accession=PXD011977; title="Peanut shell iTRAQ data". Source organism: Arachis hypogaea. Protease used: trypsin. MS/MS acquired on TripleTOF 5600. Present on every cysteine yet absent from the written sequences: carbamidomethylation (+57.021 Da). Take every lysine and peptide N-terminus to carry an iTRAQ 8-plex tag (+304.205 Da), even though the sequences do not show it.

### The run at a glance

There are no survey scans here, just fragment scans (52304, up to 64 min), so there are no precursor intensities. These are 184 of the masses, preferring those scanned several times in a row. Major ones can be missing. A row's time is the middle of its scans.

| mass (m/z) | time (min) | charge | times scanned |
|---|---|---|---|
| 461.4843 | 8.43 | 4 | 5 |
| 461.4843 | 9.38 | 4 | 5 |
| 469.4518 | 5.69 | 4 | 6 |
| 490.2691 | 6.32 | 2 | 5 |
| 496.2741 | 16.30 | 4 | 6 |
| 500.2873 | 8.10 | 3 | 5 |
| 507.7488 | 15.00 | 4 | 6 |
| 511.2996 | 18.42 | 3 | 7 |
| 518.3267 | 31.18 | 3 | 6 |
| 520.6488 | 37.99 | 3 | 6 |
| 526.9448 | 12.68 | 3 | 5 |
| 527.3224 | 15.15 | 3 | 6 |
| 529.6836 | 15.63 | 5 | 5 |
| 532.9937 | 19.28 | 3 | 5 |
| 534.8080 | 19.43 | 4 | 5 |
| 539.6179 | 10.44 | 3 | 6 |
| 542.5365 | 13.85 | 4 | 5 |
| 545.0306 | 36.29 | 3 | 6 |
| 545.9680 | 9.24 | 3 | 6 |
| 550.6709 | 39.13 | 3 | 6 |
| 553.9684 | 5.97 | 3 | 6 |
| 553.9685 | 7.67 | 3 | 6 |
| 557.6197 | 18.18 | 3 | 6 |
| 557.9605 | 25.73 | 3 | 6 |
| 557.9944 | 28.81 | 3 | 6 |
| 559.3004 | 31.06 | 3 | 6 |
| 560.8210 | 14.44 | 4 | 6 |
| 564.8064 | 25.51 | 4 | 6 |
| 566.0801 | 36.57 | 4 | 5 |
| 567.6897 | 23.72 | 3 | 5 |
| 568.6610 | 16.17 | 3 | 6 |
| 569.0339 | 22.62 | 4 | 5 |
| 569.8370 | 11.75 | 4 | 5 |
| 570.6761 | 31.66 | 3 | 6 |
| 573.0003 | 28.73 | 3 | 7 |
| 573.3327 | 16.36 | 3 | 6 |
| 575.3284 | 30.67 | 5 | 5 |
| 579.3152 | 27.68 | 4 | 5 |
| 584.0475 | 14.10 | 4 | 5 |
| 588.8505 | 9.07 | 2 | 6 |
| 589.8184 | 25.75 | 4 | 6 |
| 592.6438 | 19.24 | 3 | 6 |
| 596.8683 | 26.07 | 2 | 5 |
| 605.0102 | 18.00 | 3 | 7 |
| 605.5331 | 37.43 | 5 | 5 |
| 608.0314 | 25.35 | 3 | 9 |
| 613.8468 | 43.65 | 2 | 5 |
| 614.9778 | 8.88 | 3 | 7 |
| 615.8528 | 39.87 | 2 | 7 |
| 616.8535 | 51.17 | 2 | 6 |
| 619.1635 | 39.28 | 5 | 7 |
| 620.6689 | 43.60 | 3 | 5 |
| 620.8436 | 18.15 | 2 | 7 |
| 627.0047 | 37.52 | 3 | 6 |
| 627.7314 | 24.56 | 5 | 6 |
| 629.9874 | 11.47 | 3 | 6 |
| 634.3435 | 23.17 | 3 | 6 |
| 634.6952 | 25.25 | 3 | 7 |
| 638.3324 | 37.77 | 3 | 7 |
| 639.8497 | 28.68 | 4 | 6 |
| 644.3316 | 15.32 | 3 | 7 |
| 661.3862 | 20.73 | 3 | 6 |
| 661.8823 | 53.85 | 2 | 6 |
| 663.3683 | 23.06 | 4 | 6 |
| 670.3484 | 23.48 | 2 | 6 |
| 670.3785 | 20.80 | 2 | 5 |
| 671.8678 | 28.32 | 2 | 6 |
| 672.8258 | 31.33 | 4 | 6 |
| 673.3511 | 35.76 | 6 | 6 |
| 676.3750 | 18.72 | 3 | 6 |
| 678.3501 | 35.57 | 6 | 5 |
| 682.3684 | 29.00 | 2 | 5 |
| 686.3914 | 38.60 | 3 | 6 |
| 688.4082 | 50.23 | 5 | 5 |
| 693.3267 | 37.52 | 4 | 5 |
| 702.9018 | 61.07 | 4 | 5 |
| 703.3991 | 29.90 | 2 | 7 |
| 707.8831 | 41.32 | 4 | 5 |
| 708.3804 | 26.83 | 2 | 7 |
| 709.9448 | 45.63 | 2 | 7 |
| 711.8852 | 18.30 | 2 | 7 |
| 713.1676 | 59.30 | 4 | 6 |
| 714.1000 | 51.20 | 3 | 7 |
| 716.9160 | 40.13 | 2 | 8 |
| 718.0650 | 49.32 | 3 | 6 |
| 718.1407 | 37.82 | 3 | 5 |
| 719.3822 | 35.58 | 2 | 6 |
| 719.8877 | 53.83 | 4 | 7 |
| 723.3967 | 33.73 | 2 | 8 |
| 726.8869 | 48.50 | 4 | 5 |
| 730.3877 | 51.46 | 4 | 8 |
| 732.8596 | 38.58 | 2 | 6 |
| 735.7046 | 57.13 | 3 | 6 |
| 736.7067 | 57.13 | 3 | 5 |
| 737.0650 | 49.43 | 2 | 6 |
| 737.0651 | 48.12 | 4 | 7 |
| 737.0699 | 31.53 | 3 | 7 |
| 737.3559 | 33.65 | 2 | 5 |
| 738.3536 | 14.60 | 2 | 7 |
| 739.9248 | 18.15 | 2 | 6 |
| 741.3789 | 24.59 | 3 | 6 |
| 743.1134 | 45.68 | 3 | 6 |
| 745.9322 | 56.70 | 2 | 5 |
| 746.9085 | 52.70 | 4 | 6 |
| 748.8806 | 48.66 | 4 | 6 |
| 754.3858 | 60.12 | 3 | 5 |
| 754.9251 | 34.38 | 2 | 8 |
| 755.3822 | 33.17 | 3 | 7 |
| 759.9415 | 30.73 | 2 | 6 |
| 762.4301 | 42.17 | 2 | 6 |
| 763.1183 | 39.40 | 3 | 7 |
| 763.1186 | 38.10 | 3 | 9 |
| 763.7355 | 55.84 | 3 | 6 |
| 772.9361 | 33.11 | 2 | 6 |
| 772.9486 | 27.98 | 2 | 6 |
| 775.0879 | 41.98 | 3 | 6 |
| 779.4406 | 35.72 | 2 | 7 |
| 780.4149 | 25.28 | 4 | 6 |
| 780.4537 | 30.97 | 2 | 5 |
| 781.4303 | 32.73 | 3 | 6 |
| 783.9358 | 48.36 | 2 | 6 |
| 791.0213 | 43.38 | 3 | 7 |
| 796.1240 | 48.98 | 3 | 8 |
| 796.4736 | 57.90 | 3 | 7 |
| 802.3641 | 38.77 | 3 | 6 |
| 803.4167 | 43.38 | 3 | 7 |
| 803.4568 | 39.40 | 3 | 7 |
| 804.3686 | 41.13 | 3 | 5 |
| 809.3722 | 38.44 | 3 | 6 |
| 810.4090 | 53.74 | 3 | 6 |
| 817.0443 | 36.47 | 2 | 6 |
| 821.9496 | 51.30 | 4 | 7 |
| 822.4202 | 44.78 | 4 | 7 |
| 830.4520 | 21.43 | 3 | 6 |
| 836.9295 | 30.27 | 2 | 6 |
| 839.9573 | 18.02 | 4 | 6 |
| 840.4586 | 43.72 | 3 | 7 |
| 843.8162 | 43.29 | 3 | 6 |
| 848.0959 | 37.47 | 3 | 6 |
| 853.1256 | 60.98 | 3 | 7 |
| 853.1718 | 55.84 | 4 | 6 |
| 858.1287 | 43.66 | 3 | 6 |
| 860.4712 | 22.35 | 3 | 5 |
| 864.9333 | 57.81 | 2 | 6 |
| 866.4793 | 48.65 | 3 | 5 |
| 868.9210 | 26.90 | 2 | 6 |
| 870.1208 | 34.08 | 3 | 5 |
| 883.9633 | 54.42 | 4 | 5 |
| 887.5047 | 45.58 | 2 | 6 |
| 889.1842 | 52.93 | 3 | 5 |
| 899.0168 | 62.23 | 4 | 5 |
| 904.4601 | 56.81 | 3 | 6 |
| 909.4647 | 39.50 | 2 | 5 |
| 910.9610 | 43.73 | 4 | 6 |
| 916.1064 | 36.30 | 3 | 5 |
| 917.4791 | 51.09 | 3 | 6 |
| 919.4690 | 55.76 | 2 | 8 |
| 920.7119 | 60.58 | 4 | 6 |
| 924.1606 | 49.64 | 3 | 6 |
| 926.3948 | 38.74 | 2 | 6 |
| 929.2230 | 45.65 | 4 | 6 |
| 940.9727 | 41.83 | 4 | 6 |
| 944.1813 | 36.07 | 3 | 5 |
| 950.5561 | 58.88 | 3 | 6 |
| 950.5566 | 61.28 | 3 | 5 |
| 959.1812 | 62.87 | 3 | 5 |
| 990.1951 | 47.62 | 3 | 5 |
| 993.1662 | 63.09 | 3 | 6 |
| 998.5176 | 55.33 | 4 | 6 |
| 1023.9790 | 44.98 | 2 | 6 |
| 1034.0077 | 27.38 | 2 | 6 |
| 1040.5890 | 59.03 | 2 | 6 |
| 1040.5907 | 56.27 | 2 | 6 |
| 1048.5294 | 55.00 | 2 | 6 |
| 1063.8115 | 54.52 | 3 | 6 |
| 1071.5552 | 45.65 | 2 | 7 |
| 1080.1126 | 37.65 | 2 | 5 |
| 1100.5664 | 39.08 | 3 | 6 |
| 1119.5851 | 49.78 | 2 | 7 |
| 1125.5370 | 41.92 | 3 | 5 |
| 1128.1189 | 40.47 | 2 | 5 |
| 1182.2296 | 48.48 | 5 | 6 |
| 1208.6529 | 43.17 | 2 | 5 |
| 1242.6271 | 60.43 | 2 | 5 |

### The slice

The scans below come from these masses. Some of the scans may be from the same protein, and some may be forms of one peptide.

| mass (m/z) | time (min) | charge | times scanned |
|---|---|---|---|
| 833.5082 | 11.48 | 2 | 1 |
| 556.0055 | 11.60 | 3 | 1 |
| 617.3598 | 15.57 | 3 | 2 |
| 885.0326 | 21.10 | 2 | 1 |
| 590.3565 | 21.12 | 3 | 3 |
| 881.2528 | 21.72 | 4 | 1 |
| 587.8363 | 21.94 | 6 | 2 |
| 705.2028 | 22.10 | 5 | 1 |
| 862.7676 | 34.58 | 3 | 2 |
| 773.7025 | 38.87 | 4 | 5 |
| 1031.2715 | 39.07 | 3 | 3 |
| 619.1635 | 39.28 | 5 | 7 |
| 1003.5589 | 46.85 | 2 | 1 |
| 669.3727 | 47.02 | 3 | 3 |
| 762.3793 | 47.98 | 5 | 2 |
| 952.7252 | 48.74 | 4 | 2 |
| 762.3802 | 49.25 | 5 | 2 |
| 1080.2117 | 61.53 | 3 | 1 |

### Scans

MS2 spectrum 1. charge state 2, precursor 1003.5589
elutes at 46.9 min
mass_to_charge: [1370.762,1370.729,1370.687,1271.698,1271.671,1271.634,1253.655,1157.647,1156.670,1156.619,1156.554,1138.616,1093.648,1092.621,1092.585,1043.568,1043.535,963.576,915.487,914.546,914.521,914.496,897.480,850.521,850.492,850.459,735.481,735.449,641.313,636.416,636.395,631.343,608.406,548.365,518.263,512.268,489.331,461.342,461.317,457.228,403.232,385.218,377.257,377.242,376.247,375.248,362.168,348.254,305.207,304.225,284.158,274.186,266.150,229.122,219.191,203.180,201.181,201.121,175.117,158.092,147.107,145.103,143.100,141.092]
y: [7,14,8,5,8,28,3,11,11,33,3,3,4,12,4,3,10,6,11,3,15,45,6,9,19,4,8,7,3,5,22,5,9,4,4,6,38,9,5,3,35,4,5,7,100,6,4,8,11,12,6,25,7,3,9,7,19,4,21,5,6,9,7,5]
Candidate sequences: {"AIFVDLEPSVIDEVR": 0.90, "ALFVDLEPTVVDEVR": 0.05}
The evidence is split between these peptides.
Source protein: a variant or close relative of Tubulin alpha chain (Ahy_A07g033303, A0A445BU13)
Matched peaks for the first candidate:
175.117 y1
274.186 y2
403.232 y3
518.263 y4
631.343 y5
914.496 y8
1043.535 y9
1156.619 y10
1271.634 y11
1370.729 y12
376.247 b1
489.331 b2
636.395 b3
735.481 b4
850.492 b5
963.576 b6
1092.621 b7
158.092 y1-NH3
385.218 y3-H2O
897.480 y8-NH3
1138.616 y10-H2O
1253.655 y11-H2O
348.254 a1
461.342 a2
608.406 a3
266.150 internal PSV-H2O
284.158 internal PSV
362.168 internal FVD
457.228 internal VDLE
512.268 internal PSVID
641.313 internal PSVIDE

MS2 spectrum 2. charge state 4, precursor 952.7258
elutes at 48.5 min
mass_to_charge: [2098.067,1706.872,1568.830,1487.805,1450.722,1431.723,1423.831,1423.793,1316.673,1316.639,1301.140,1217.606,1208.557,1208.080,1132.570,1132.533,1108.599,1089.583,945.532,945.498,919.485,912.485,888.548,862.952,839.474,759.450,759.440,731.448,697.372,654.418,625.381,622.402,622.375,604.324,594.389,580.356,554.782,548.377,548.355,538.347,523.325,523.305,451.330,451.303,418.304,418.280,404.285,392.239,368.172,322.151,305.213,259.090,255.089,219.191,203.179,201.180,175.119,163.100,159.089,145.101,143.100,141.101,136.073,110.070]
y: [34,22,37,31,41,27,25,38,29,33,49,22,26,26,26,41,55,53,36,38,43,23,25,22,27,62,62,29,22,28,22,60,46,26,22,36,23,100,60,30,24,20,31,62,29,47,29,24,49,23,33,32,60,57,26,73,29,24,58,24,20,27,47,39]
Candidate sequences: {"AFVHWYVGEGMEEGEFSEAREDLAALEK": 0.90}
Source protein: Tubulin alpha chain (Ahy_A07g033303, A0A445BU13)
Matched peaks:
580.356 y2
2098.067 y16
1208.080 y19++
1301.140 y21++
523.325 b2
622.375 b3
759.450 b4
945.532 b5
1108.599 b6
604.324 b7++
697.372 b9++
1450.722 b10
523.305 y7-H2O++
594.389 a3
110.070 immonium H
136.073 immonium Y
159.089 immonium W
305.213 cleaved tag

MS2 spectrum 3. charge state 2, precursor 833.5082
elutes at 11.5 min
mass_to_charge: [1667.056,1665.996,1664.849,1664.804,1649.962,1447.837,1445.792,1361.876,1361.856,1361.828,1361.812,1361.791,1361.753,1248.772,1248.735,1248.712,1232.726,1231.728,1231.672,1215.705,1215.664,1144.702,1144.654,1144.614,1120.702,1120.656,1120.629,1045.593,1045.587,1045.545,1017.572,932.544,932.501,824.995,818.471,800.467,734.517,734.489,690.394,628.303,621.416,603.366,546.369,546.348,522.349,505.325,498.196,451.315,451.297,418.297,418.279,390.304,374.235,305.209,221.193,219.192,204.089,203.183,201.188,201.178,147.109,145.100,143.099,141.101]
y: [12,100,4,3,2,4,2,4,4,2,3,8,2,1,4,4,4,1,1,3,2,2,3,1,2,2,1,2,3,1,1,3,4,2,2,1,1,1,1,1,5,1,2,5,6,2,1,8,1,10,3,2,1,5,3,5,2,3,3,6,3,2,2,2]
Candidate sequences: {"IQGSQNIVAK": 0.99}
Source protein: histidine kinase (Ahy_A03g010155, A0A445DLE0)
Matched peaks:
451.315 y1
522.349 y2
621.416 y3
734.517 y4
1120.656 y8
1248.712 y9
418.297 b1
546.348 b2
603.366 b3
690.394 b4
818.471 b5
932.501 b6
1045.593 b7
1144.654 b8
1215.705 b9
505.325 y2-NH3
1231.672 y9-NH3
800.467 b5-H2O
390.304 a1
824.995 precursor-NH3++
1665.996 precursor
305.209 cleaved tag

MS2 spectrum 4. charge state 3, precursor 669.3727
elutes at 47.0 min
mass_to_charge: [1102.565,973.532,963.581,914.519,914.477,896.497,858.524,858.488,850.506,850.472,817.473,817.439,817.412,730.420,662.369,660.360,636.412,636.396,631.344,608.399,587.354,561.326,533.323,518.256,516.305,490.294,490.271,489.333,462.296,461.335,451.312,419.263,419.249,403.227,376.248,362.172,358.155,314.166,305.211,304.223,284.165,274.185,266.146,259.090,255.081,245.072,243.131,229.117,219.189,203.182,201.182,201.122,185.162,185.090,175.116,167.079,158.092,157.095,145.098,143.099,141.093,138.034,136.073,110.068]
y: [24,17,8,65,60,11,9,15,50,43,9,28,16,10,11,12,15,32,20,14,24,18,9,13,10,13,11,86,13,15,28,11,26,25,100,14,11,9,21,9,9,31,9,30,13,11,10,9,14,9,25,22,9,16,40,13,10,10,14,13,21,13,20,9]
The same neutral mass as scan 1, at another charge and at about the same time. The peaks in common include that scan's b5, b6, y1, y2, y3, y4, y5 and y8.
Candidate sequences: {"AIFVDLEPSVIDEVR": 0.99}
Source protein: a variant or close relative of Tubulin alpha chain (Ahy_A07g033303, A0A445BU13)
Matched peaks:
175.116 y1
274.185 y2
403.227 y3
518.256 y4
631.344 y5
730.420 y6
817.439 y7
914.477 y8
376.248 b1
489.333 b2
636.396 b3
850.506 b5
963.581 b6
158.092 y1-NH3
896.497 y8-H2O
461.335 a2
608.399 a3
157.095 internal PS-CO
185.090 internal PS
201.122 internal DL-CO
229.117 internal DL
362.172 internal FVD
305.211 cleaved tag

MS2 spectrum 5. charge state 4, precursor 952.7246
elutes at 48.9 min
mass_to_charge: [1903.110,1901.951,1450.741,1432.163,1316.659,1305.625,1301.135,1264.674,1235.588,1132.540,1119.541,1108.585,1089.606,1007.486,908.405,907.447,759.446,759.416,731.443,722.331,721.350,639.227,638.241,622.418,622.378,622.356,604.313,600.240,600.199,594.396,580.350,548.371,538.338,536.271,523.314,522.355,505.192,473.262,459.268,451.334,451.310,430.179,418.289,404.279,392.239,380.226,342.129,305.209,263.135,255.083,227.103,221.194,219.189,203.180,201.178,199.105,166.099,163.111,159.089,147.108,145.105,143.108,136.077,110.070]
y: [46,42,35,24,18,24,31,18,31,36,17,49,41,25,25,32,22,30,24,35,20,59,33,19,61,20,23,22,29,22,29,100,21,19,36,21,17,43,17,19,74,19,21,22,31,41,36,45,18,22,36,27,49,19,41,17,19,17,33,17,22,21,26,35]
Same precursor as scan 2 and at about the same time. Shared peaks include scan 2's b2, b3, b4, b6, b10, y2 and y21++.
Candidate sequences: {"AFVHWYVGEGMEEGEFSEAREDLAALEK": 0.90}
Source protein: Tubulin alpha chain (Ahy_A07g033303, A0A445BU13)
Matched peaks:
451.310 y1
580.350 y2
1301.135 y21++
1432.163 y23++
523.314 b2
622.378 b3
759.446 b4
380.226 b4++
473.262 b5++
1108.585 b6
1264.674 b8
1450.741 b10
594.396 a3
731.443 a4
110.070 immonium H
136.077 immonium Y
159.089 immonium W
305.209 cleaved tag

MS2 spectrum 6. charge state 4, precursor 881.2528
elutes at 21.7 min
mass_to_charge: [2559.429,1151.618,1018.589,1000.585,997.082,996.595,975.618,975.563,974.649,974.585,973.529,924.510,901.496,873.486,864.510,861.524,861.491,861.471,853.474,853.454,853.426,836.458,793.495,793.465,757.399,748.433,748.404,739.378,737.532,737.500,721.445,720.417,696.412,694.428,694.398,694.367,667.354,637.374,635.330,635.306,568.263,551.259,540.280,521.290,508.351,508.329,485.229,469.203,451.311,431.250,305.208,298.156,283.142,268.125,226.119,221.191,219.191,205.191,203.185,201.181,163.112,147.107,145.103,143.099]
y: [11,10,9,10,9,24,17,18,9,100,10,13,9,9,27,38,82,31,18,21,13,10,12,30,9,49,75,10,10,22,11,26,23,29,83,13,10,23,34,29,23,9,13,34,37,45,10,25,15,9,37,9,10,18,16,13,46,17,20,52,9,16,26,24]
Candidate sequences: {"TDGGILLPSTAQTKPQGGEVVAVGEGK": 0.90}
Source protein: 20 kDa chaperonin, chloroplastic (Ahy_A03g010753, A0A445DND4)
Matched peaks:
451.311 y1
637.374 y3
694.398 y4
793.465 y5
864.510 y6
521.290 b2
635.330 b4
748.404 b5
861.491 b6
974.585 b7
996.595 b14++
2559.429 b20
757.399 y13-NH3++
720.417 a5
469.203 internal PQGGE
485.229 internal PSTAQ

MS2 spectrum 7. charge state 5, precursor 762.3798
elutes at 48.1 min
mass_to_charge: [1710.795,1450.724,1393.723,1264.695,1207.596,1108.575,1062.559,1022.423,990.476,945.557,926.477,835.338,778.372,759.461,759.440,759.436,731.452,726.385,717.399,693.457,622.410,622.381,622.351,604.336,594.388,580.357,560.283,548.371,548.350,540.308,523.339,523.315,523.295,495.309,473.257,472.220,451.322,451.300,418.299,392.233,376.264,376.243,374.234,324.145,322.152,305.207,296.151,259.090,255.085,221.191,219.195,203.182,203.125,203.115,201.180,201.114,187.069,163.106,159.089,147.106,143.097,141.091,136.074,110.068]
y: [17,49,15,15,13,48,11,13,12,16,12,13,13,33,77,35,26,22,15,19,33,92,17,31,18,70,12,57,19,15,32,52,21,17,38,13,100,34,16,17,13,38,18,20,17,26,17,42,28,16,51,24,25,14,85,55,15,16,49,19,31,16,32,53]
The same neutral mass as scan 5, in a different charge state. Recurring here: scan 5's b3, b4, b5++, b6, b8, b10, y1 and y2.
Candidate sequences: {"AFVHWYVGEGMEEGEFSEAREDLAALEK": 0.99}
Source protein: Tubulin alpha chain (Ahy_A07g033303, A0A445BU13)
Matched peaks:
451.322 y1
580.357 y2
693.457 y3
376.243 b1
523.315 b2
622.381 b3
759.440 b4
473.257 b5++
1108.575 b6
604.336 b7++
1264.695 b8
1393.723 b9
1450.724 b10
1710.795 b12
374.234 y4-NH3++
594.388 a3
187.069 internal GE
259.090 internal EE
296.151 internal HW-CO
324.145 internal HW
110.068 immonium H
136.074 immonium Y
159.089 immonium W

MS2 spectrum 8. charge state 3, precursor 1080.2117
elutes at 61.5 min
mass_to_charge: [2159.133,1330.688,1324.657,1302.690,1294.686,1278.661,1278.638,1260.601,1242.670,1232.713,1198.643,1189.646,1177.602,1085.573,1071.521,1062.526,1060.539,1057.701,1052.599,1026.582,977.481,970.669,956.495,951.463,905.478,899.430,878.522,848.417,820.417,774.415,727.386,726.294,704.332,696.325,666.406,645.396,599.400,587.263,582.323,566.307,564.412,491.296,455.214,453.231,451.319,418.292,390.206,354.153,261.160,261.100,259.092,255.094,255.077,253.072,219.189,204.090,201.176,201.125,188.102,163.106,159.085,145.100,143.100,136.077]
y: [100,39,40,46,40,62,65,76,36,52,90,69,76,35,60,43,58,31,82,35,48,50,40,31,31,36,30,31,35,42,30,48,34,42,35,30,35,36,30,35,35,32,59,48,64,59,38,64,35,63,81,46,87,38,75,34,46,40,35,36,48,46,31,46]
Candidate sequences: {"LDADEETVTMEFLQLLEDQDFK isolated at M+1": 0.65, "none of these": 0.35}
Source protein: 20 kDa chaperonin, chloroplastic (Ahy_A03g010753, A0A445DND4), if the peptide is right
Matched peaks:
451.319 y1
956.495 y5
1198.643 y7
418.292 b1
848.417 b5
977.481 b6
1177.602 b8
1278.638 b9
1294.686 y8-NH3
1260.601 b9-H2O

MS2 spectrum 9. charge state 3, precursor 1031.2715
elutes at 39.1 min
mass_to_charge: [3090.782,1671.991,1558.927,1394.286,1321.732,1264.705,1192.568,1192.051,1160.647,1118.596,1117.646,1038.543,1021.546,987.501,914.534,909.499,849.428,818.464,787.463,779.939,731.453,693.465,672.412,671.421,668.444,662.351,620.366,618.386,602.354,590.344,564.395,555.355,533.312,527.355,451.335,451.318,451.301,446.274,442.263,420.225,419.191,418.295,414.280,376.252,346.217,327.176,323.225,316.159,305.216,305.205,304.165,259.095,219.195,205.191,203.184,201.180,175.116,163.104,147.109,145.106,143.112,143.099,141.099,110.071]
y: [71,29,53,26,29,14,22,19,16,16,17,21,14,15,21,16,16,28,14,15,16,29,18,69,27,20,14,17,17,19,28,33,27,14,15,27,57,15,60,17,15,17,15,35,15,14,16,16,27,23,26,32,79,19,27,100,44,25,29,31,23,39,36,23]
Candidate sequences: {"HLILKDDDIVGILETDEIK": 0.99}
Source protein: a variant or close relative of 20 kDa chaperonin, chloroplastic (Ahy_A03g010753, A0A445DND4)
Matched peaks:
451.318 y1
564.395 y2
1038.543 y6
1321.732 y9
555.355 b2
668.444 b3
1558.927 b8
1671.991 b9
914.534 b11++
1264.705 b17++
1021.546 y6-NH3
414.280 a1
527.355 a2
110.071 immonium H

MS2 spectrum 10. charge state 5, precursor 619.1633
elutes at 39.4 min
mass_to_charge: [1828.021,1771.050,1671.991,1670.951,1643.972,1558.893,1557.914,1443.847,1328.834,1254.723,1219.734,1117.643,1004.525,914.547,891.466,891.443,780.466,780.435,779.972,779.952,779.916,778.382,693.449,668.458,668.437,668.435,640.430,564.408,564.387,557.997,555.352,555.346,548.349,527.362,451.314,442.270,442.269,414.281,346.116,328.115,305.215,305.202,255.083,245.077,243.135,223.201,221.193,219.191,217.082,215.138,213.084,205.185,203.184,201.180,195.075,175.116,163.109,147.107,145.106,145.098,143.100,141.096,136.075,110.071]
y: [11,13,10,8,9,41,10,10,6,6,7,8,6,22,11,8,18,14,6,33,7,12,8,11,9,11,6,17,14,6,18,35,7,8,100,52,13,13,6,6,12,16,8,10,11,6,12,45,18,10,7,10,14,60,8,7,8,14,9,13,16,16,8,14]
Same neutral mass as scan 9, at another charge and at about the same time. Shared peaks include scan 9's b2, b3, b8, b9, b11++, y1 and y2.
Candidate sequences: {"HLILKDDDIVGILETDEIK": 0.99}
Source protein: a variant or close relative of 20 kDa chaperonin, chloroplastic (Ahy_A03g010753, A0A445DND4)
Matched peaks:
451.314 y1
564.408 y2
693.449 y3
442.270 b1
555.352 b2
668.437 b3
1328.834 b6
1558.893 b8
779.952 b8++
1671.991 b9
557.997 b9+++
1771.050 b10
914.547 b11++
414.281 a1
527.362 a2
778.382 internal KDDD
110.071 immonium H

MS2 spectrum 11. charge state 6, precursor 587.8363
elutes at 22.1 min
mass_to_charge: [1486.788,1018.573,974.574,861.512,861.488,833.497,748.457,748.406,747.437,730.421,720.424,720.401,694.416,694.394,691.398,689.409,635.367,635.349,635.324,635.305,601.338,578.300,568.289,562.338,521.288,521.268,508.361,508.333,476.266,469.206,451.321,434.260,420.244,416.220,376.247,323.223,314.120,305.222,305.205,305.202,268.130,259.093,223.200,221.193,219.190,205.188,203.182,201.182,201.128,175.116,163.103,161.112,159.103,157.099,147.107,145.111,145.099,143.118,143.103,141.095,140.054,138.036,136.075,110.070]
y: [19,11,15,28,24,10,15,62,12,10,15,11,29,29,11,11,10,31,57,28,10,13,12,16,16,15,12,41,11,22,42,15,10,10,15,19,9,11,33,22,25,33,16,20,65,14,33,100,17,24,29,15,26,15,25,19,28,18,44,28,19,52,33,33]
Same neutral mass as scan 6, in a different charge state and at about the same time. Shared peaks include scan 6's b2, b4, b5, b6, b7, y1 and y4.
Candidate sequences: {"TDGGILLPSTAQTKPQGGEVVAVGEGK": 0.90}
Source protein: 20 kDa chaperonin, chloroplastic (Ahy_A03g010753, A0A445DND4)
Matched peaks:
451.321 y1
508.333 y2
694.394 y4
521.288 b2
578.300 b3
635.324 b4
748.406 b5
861.488 b6
974.574 b7
833.497 a6

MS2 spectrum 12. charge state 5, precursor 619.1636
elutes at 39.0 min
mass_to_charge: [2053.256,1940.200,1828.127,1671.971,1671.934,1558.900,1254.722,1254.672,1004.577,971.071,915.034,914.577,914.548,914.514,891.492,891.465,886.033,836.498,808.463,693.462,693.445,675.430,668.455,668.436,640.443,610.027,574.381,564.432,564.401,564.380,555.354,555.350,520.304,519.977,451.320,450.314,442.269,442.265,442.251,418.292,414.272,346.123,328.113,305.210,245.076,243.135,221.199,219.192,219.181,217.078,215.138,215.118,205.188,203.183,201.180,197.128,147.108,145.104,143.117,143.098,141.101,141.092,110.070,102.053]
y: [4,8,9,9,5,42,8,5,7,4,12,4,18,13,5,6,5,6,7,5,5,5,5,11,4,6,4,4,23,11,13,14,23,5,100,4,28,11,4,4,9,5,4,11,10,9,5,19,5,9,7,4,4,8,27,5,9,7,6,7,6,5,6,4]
Same precursor as scan 10 and at about the same time. Shared peaks include that scan's b2, b3, b8, b9, b11++, y1, y2 and y3.
Candidate sequences: {"HLILKDDDIVGILETDEIK": 0.99}
Source protein: a variant or close relative of 20 kDa chaperonin, chloroplastic (Ahy_A03g010753, A0A445DND4)
Matched peaks:
451.320 y1
564.401 y2
693.445 y3
808.463 y4
442.269 b1
555.354 b2
668.436 b3
1558.900 b8
520.304 b8+++
1671.971 b9
836.498 b9++
886.033 b10++
914.548 b11++
610.027 b11+++
971.071 b12++
675.430 y3-H2O
891.492 y5-H2O
414.272 a1
640.443 a3
215.138 internal LE-CO
243.135 internal LE
245.076 internal DE
328.113 internal ETD-H2O
346.123 internal ETD
102.053 immonium E
110.070 immonium H
305.210 cleaved tag

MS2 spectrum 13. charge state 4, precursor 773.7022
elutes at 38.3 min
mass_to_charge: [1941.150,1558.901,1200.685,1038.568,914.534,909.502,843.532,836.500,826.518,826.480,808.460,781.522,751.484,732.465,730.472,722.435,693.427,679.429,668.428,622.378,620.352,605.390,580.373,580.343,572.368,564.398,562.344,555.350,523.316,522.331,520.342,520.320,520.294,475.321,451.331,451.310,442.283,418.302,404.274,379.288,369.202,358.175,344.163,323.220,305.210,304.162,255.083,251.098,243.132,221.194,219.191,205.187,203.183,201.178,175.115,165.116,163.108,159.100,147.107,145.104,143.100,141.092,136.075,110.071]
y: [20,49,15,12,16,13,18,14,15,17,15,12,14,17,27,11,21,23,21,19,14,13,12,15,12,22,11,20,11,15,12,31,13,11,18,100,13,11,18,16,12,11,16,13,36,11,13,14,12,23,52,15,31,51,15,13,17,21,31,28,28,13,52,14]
Same neutral mass as scan 10, in a different charge state. Recurring here: scan 10's b2, b3, b8, b11++, y1 and y2.
Candidate sequences: {"HLILKDDDIVGILETDEIK": 0.99}
Source protein: a variant or close relative of 20 kDa chaperonin, chloroplastic (Ahy_A03g010753, A0A445DND4)
Matched peaks:
451.310 y1
564.398 y2
693.427 y3
808.460 y4
909.502 y5
1038.568 y6
555.350 b2
668.428 b3
781.522 b4
722.435 b7++
1558.901 b8
520.294 b8+++
836.500 b9++
914.534 b11++
1941.150 b12
110.071 immonium H
305.210 cleaved tag

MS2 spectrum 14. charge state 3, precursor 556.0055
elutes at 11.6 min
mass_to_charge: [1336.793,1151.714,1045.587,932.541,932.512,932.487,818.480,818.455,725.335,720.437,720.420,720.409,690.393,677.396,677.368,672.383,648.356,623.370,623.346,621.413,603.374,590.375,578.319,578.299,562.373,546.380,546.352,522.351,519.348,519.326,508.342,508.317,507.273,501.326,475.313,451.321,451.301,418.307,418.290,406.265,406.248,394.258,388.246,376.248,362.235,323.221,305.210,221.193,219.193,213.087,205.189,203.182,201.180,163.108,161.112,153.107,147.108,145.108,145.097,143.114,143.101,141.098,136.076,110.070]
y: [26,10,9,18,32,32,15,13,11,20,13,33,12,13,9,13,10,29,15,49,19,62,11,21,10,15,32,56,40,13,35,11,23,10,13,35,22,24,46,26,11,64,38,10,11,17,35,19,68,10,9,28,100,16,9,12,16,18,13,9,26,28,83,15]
Same neutral mass as scan 3, at another charge and at about the same time. Shared peaks include scan 3's b3, b4, b5, b6, b7, y1, y2 and y3.
Candidate sequences: {"IQGSQNIVAK": 0.99}
Source protein: histidine kinase (Ahy_A03g010155, A0A445DLE0)
Matched peaks:
451.321 y1
522.351 y2
621.413 y3
418.290 b1
546.352 b2
603.374 b3
690.393 b4
818.455 b5
932.512 b6
1045.587 b7
672.383 b4-H2O
305.210 cleaved tag

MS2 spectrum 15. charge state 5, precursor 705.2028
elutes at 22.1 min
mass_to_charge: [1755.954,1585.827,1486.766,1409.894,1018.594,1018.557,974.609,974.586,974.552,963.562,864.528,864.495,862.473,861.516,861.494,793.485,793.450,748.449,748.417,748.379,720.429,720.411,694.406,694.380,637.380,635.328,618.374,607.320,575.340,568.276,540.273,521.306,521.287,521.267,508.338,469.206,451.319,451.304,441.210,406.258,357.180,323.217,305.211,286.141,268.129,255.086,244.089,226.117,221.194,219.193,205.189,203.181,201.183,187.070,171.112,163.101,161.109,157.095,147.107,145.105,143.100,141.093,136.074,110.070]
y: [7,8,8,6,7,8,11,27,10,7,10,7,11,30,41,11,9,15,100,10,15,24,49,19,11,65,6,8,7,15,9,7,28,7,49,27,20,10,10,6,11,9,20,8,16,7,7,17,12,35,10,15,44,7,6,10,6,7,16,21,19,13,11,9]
Same neutral mass as scan 11, in a different charge state and at about the same time. The peaks in common include that scan's b2, b4, b5, b6, b7, y1, y2 and y4.
Candidate sequences: {"TDGGILLPSTAQTKPQGGEVVAVGEGK": 0.99}
Source protein: 20 kDa chaperonin, chloroplastic (Ahy_A03g010753, A0A445DND4)
Matched peaks:
451.319 y1
508.338 y2
637.380 y3
694.406 y4
793.485 y5
864.495 y6
963.562 y7
406.258 b1
521.287 b2
635.328 b4
748.417 b5
861.494 b6
974.586 b7
268.129 internal PST-H2O
286.141 internal PST
469.206 internal PQGGE
305.211 cleaved tag

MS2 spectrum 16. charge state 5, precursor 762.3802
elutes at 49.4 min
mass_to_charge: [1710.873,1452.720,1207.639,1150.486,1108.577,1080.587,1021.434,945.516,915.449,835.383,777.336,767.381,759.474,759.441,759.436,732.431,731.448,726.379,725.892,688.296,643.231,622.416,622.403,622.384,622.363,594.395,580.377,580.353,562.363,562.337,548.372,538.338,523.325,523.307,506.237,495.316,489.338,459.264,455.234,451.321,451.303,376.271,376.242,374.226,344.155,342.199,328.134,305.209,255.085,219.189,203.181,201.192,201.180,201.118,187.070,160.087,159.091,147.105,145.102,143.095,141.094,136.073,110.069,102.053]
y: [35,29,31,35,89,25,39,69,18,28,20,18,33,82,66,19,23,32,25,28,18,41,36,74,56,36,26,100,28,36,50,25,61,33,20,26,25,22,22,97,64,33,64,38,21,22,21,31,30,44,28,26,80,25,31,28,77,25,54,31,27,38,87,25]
The same precursor as scan 7. Recurring here: scan 7's b1, b2, b3, b4, b6, y1 and y2.
Candidate sequences: {"AFVHWYVGEGMEEGEFSEAREDLAALEK": 0.90}
Source protein: Tubulin alpha chain (Ahy_A07g033303, A0A445BU13)
Matched peaks:
451.321 y1
580.353 y2
376.242 b1
523.325 b2
622.384 b3
759.441 b4
945.516 b5
1108.577 b6
1207.639 b7
562.337 y2-H2O
374.226 y4-NH3++
523.307 y7-H2O++
495.316 a2
594.395 a3
731.448 a4
1080.587 a6
506.237 internal WYVG
102.053 immonium E
110.069 immonium H
136.073 immonium Y
159.091 immonium W
305.209 cleaved tag

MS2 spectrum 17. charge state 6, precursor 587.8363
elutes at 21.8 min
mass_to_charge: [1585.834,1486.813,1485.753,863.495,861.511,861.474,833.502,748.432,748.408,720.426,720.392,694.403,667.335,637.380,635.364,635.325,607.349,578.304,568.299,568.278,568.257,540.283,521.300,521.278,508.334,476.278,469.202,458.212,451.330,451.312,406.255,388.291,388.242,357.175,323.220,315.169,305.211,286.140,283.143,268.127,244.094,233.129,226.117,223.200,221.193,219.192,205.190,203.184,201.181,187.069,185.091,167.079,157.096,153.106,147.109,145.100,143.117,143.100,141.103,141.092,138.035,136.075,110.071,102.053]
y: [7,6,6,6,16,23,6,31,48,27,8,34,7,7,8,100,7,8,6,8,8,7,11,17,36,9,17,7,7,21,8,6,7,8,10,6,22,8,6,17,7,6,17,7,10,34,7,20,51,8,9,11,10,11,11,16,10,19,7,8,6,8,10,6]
The same precursor as scan 11 and at about the same time. Recurring here: that scan's b2, b3, b4, b5, y1, y2 and y4.
Candidate sequences: {"TDGGILLPSTAQTKPQGGEVVAVGEGK": 0.90}
Source protein: 20 kDa chaperonin, chloroplastic (Ahy_A03g010753, A0A445DND4)
Matched peaks:
451.312 y1
508.334 y2
637.380 y3
694.403 y4
406.255 b1
521.278 b2
578.304 b3
635.325 b4
748.408 b5
861.511 b6
833.502 a6
357.175 internal PSTA
469.202 internal PQGGE
102.053 immonium E
305.211 cleaved tag

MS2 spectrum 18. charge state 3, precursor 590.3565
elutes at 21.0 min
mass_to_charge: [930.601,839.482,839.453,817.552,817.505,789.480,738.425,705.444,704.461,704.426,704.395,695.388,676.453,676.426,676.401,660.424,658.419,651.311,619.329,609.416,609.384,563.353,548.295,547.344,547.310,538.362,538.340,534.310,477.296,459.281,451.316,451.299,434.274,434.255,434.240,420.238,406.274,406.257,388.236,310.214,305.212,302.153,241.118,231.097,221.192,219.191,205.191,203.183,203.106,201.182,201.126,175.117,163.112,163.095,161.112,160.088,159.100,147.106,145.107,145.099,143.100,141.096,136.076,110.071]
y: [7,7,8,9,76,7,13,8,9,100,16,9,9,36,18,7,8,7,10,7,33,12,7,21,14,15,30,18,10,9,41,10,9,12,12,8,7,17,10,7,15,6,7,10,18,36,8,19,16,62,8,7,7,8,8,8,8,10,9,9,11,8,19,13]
Candidate sequences: {"TAGGLLLTEASK": 0.99}
Source protein: a variant or close relative of 20 kDa chaperonin, chloroplastic (Ahy_A03g010753, A0A445DND4)
Matched peaks:
451.316 y1
538.340 y2
609.384 y3
738.425 y4
839.482 y5
420.238 y5++
406.257 b1
477.296 b2
534.310 b3
704.426 b5
817.505 b6
930.601 b7
459.281 b2-H2O
676.426 a5
305.212 cleaved tag

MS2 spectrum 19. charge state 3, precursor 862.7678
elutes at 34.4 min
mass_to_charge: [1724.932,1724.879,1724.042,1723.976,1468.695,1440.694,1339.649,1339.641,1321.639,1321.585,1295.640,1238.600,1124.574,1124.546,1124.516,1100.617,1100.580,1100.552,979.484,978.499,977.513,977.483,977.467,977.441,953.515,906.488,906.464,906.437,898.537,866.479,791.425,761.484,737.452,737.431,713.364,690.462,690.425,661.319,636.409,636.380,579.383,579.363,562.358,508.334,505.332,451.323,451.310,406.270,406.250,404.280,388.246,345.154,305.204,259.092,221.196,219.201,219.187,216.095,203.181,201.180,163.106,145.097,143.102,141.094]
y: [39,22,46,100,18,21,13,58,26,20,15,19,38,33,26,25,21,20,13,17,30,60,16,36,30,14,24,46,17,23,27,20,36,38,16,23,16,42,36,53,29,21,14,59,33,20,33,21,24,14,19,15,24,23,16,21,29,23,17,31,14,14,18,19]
Candidate sequences: {"TVGGGDDAFNTFFSETGAGK": 0.99}
Source protein: Tubulin alpha chain (Ahy_A07g033303, A0A445BU13)
Matched peaks:
451.323 y1
508.334 y2
579.383 y3
636.409 y4
737.452 y5
866.479 y6
953.515 y7
1100.580 y8
505.332 b2
562.358 b3
791.425 b6
906.437 b7
977.483 b8
1124.546 b9
1238.600 b10
1339.641 b11
1321.639 b11-H2O
1468.695 b12-H2O

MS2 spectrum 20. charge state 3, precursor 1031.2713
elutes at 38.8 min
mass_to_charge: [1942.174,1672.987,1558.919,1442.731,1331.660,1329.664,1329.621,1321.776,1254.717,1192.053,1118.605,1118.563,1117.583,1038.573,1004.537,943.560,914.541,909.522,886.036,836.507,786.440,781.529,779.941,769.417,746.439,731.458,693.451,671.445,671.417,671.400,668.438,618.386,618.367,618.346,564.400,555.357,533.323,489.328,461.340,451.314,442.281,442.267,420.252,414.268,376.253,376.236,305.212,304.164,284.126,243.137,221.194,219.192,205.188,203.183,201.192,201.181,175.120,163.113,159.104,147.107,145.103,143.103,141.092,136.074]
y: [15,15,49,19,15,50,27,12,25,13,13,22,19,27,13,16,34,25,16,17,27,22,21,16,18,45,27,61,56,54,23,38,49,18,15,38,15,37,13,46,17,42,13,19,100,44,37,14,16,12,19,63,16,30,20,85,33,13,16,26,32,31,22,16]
The same precursor as scan 9 and at about the same time. Shared peaks include scan 9's b2, b3, b8, b11++, y1 and y2.
Candidate sequences: {"HLILKDDDIVGILETDEIK": 0.99}
Source protein: a variant or close relative of 20 kDa chaperonin, chloroplastic (Ahy_A03g010753, A0A445DND4)
Matched peaks:
451.314 y1
564.400 y2
693.451 y3
909.522 y5
1038.573 y6
1321.776 y9
442.267 b1
555.357 b2
668.438 b3
781.529 b4
1558.919 b8
779.941 b8++
836.507 b9++
886.036 b10++
914.541 b11++
305.212 cleaved tag

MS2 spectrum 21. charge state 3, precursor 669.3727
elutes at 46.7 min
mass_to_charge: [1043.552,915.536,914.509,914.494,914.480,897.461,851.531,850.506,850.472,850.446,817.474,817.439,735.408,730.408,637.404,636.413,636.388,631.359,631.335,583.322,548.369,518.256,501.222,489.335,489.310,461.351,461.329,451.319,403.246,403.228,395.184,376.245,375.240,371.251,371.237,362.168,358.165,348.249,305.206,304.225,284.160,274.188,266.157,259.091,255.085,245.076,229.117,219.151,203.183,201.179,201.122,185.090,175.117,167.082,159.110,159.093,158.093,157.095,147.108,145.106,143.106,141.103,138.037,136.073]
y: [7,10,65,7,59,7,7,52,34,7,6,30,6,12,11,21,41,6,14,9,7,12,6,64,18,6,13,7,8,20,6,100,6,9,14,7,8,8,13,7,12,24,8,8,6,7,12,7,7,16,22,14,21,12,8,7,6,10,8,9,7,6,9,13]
Same precursor as scan 4 and at about the same time. Recurring here: that scan's y1, y2, y3, y4, y5, y6, y7 and y8.
Candidate sequences: {"AIFVDLEPSVIDEVR": 0.99}
Source protein: a variant or close relative of Tubulin alpha chain (Ahy_A07g033303, A0A445BU13)
Matched peaks:
175.117 y1
274.188 y2
403.228 y3
518.256 y4
631.335 y5
730.408 y6
817.439 y7
914.494 y8
1043.552 y9
376.245 b1
489.335 b2
636.413 b3
850.506 b5
158.093 y1-NH3
501.222 y4-NH3
897.461 y8-NH3
348.249 a1
167.082 internal PS-H2O
185.090 internal PS
201.122 internal DL-CO
229.117 internal DL
245.076 internal DE
284.160 internal PSV
362.168 internal FVD

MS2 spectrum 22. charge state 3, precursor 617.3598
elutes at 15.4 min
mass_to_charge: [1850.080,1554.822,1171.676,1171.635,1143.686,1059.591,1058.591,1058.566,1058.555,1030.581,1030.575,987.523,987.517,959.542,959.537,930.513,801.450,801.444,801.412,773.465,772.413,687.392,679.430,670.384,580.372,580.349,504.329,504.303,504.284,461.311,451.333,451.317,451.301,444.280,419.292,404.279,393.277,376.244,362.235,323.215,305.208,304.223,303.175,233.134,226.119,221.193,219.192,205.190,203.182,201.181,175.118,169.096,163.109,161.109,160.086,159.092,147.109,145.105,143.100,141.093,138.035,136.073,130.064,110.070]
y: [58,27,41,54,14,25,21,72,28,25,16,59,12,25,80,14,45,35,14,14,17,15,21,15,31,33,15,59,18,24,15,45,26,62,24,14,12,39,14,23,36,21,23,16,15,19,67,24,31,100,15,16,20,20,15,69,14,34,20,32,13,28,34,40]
Candidate sequences: {"RPENWALVEK": 0.99}
Source protein: Adenosine kinase (Ahy_A02g005504, A0A445E7D6)
Matched peaks:
451.317 y1
580.349 y2
679.430 y3
461.311 b1
687.392 b3
801.450 b4
987.523 b5
1058.566 b6
1171.635 b7
670.384 b3-NH3
959.537 a5
1030.575 a6
159.092 immonium W
305.208 cleaved tag

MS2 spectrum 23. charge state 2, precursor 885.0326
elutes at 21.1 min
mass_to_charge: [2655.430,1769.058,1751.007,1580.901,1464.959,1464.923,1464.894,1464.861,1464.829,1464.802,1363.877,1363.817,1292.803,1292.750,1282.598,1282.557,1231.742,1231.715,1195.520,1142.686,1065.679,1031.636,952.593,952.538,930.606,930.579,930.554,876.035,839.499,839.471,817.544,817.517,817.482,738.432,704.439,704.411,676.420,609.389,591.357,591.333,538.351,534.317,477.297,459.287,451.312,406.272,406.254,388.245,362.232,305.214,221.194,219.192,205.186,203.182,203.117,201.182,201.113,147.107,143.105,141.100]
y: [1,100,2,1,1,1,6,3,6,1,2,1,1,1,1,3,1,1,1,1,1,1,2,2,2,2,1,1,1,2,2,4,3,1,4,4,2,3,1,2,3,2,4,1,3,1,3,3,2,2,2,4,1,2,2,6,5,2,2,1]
Same neutral mass as scan 18, at another charge and at about the same time. Recurring here: scan 18's b3, b5, b6, y1, y2, y3, y4 and y5.
Candidate sequences: {"TAGGLLLTEASK": 0.99}
Source protein: a variant or close relative of 20 kDa chaperonin, chloroplastic (Ahy_A03g010753, A0A445DND4)
Matched peaks:
451.312 y1
538.351 y2
609.389 y3
738.432 y4
839.471 y5
1292.750 y10
1363.817 y11
406.254 b1
477.297 b2
534.317 b3
591.333 b4
704.411 b5
817.517 b6
930.579 b7
1031.636 b8
1231.715 b10
459.287 b2-H2O
1142.686 b9-H2O
876.035 precursor-H2O++
1769.058 precursor
305.214 cleaved tag

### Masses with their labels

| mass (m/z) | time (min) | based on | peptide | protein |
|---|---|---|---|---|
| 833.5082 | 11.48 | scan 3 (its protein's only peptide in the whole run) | IQGSQNIVAK | histidine kinase (A0A445DLE0) (rests on one peptide) |
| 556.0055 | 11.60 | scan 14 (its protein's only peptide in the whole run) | IQGSQNIVAK | histidine kinase (A0A445DLE0) (rests on one peptide) |
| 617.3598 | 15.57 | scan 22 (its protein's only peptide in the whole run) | RPENWALVEK | Adenosine kinase (A0A445E7D6) (rests on one peptide) |
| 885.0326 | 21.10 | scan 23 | TAGGLLLTEASK | a variant or close relative of 20 kDa chaperonin, chloroplastic (A0A445DND4) |
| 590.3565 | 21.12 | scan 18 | TAGGLLLTEASK | a variant or close relative of 20 kDa chaperonin, chloroplastic (A0A445DND4) |
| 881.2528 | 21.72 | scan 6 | TDGGILLPSTAQTKPQGGEVVAVGEGK | 20 kDa chaperonin, chloroplastic (A0A445DND4) |
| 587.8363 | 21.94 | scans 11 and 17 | TDGGILLPSTAQTKPQGGEVVAVGEGK | 20 kDa chaperonin, chloroplastic (A0A445DND4) |
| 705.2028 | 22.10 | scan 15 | TDGGILLPSTAQTKPQGGEVVAVGEGK | 20 kDa chaperonin, chloroplastic (A0A445DND4) |
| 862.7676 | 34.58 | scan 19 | TVGGGDDAFNTFFSETGAGK | Tubulin alpha chain (A0A445BU13) |
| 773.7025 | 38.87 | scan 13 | HLILKDDDIVGILETDEIK | a variant or close relative of 20 kDa chaperonin, chloroplastic (A0A445DND4) |
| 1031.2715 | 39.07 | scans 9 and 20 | HLILKDDDIVGILETDEIK | a variant or close relative of 20 kDa chaperonin, chloroplastic (A0A445DND4) |
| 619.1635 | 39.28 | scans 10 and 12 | HLILKDDDIVGILETDEIK | a variant or close relative of 20 kDa chaperonin, chloroplastic (A0A445DND4) |
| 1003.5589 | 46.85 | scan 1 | AIFVDLEPSVIDEVR | a variant or close relative of Tubulin alpha chain (A0A445BU13) |
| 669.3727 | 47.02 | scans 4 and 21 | AIFVDLEPSVIDEVR | a variant or close relative of Tubulin alpha chain (A0A445BU13) |
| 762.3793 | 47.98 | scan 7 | AFVHWYVGEGMEEGEFSEAREDLAALEK | Tubulin alpha chain (A0A445BU13) |
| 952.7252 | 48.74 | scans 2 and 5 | AFVHWYVGEGMEEGEFSEAREDLAALEK | Tubulin alpha chain (A0A445BU13) |
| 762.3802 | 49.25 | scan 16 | AFVHWYVGEGMEEGEFSEAREDLAALEK | Tubulin alpha chain (A0A445BU13) |
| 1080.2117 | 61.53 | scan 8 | LDADEETVTMEFLQLLEDQDFK isolated at M+1 (uncertain) | 20 kDa chaperonin, chloroplastic (A0A445DND4), if the peptide is right |

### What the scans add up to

- Scans 1, 2, 4, 5, 7, 16, 19 and 21: 3 peptides of Tubulin alpha chain (Ahy_A07g033303, A0A445BU13) or of its close relatives.
- Scans 6, 9, 10, 11, 12, 13, 15, 17, 18, 20 and 23: 3 peptides of 20 kDa chaperonin, chloroplastic (Ahy_A03g010753, A0A445DND4) or of its close relatives. Scan 8 may belong here too.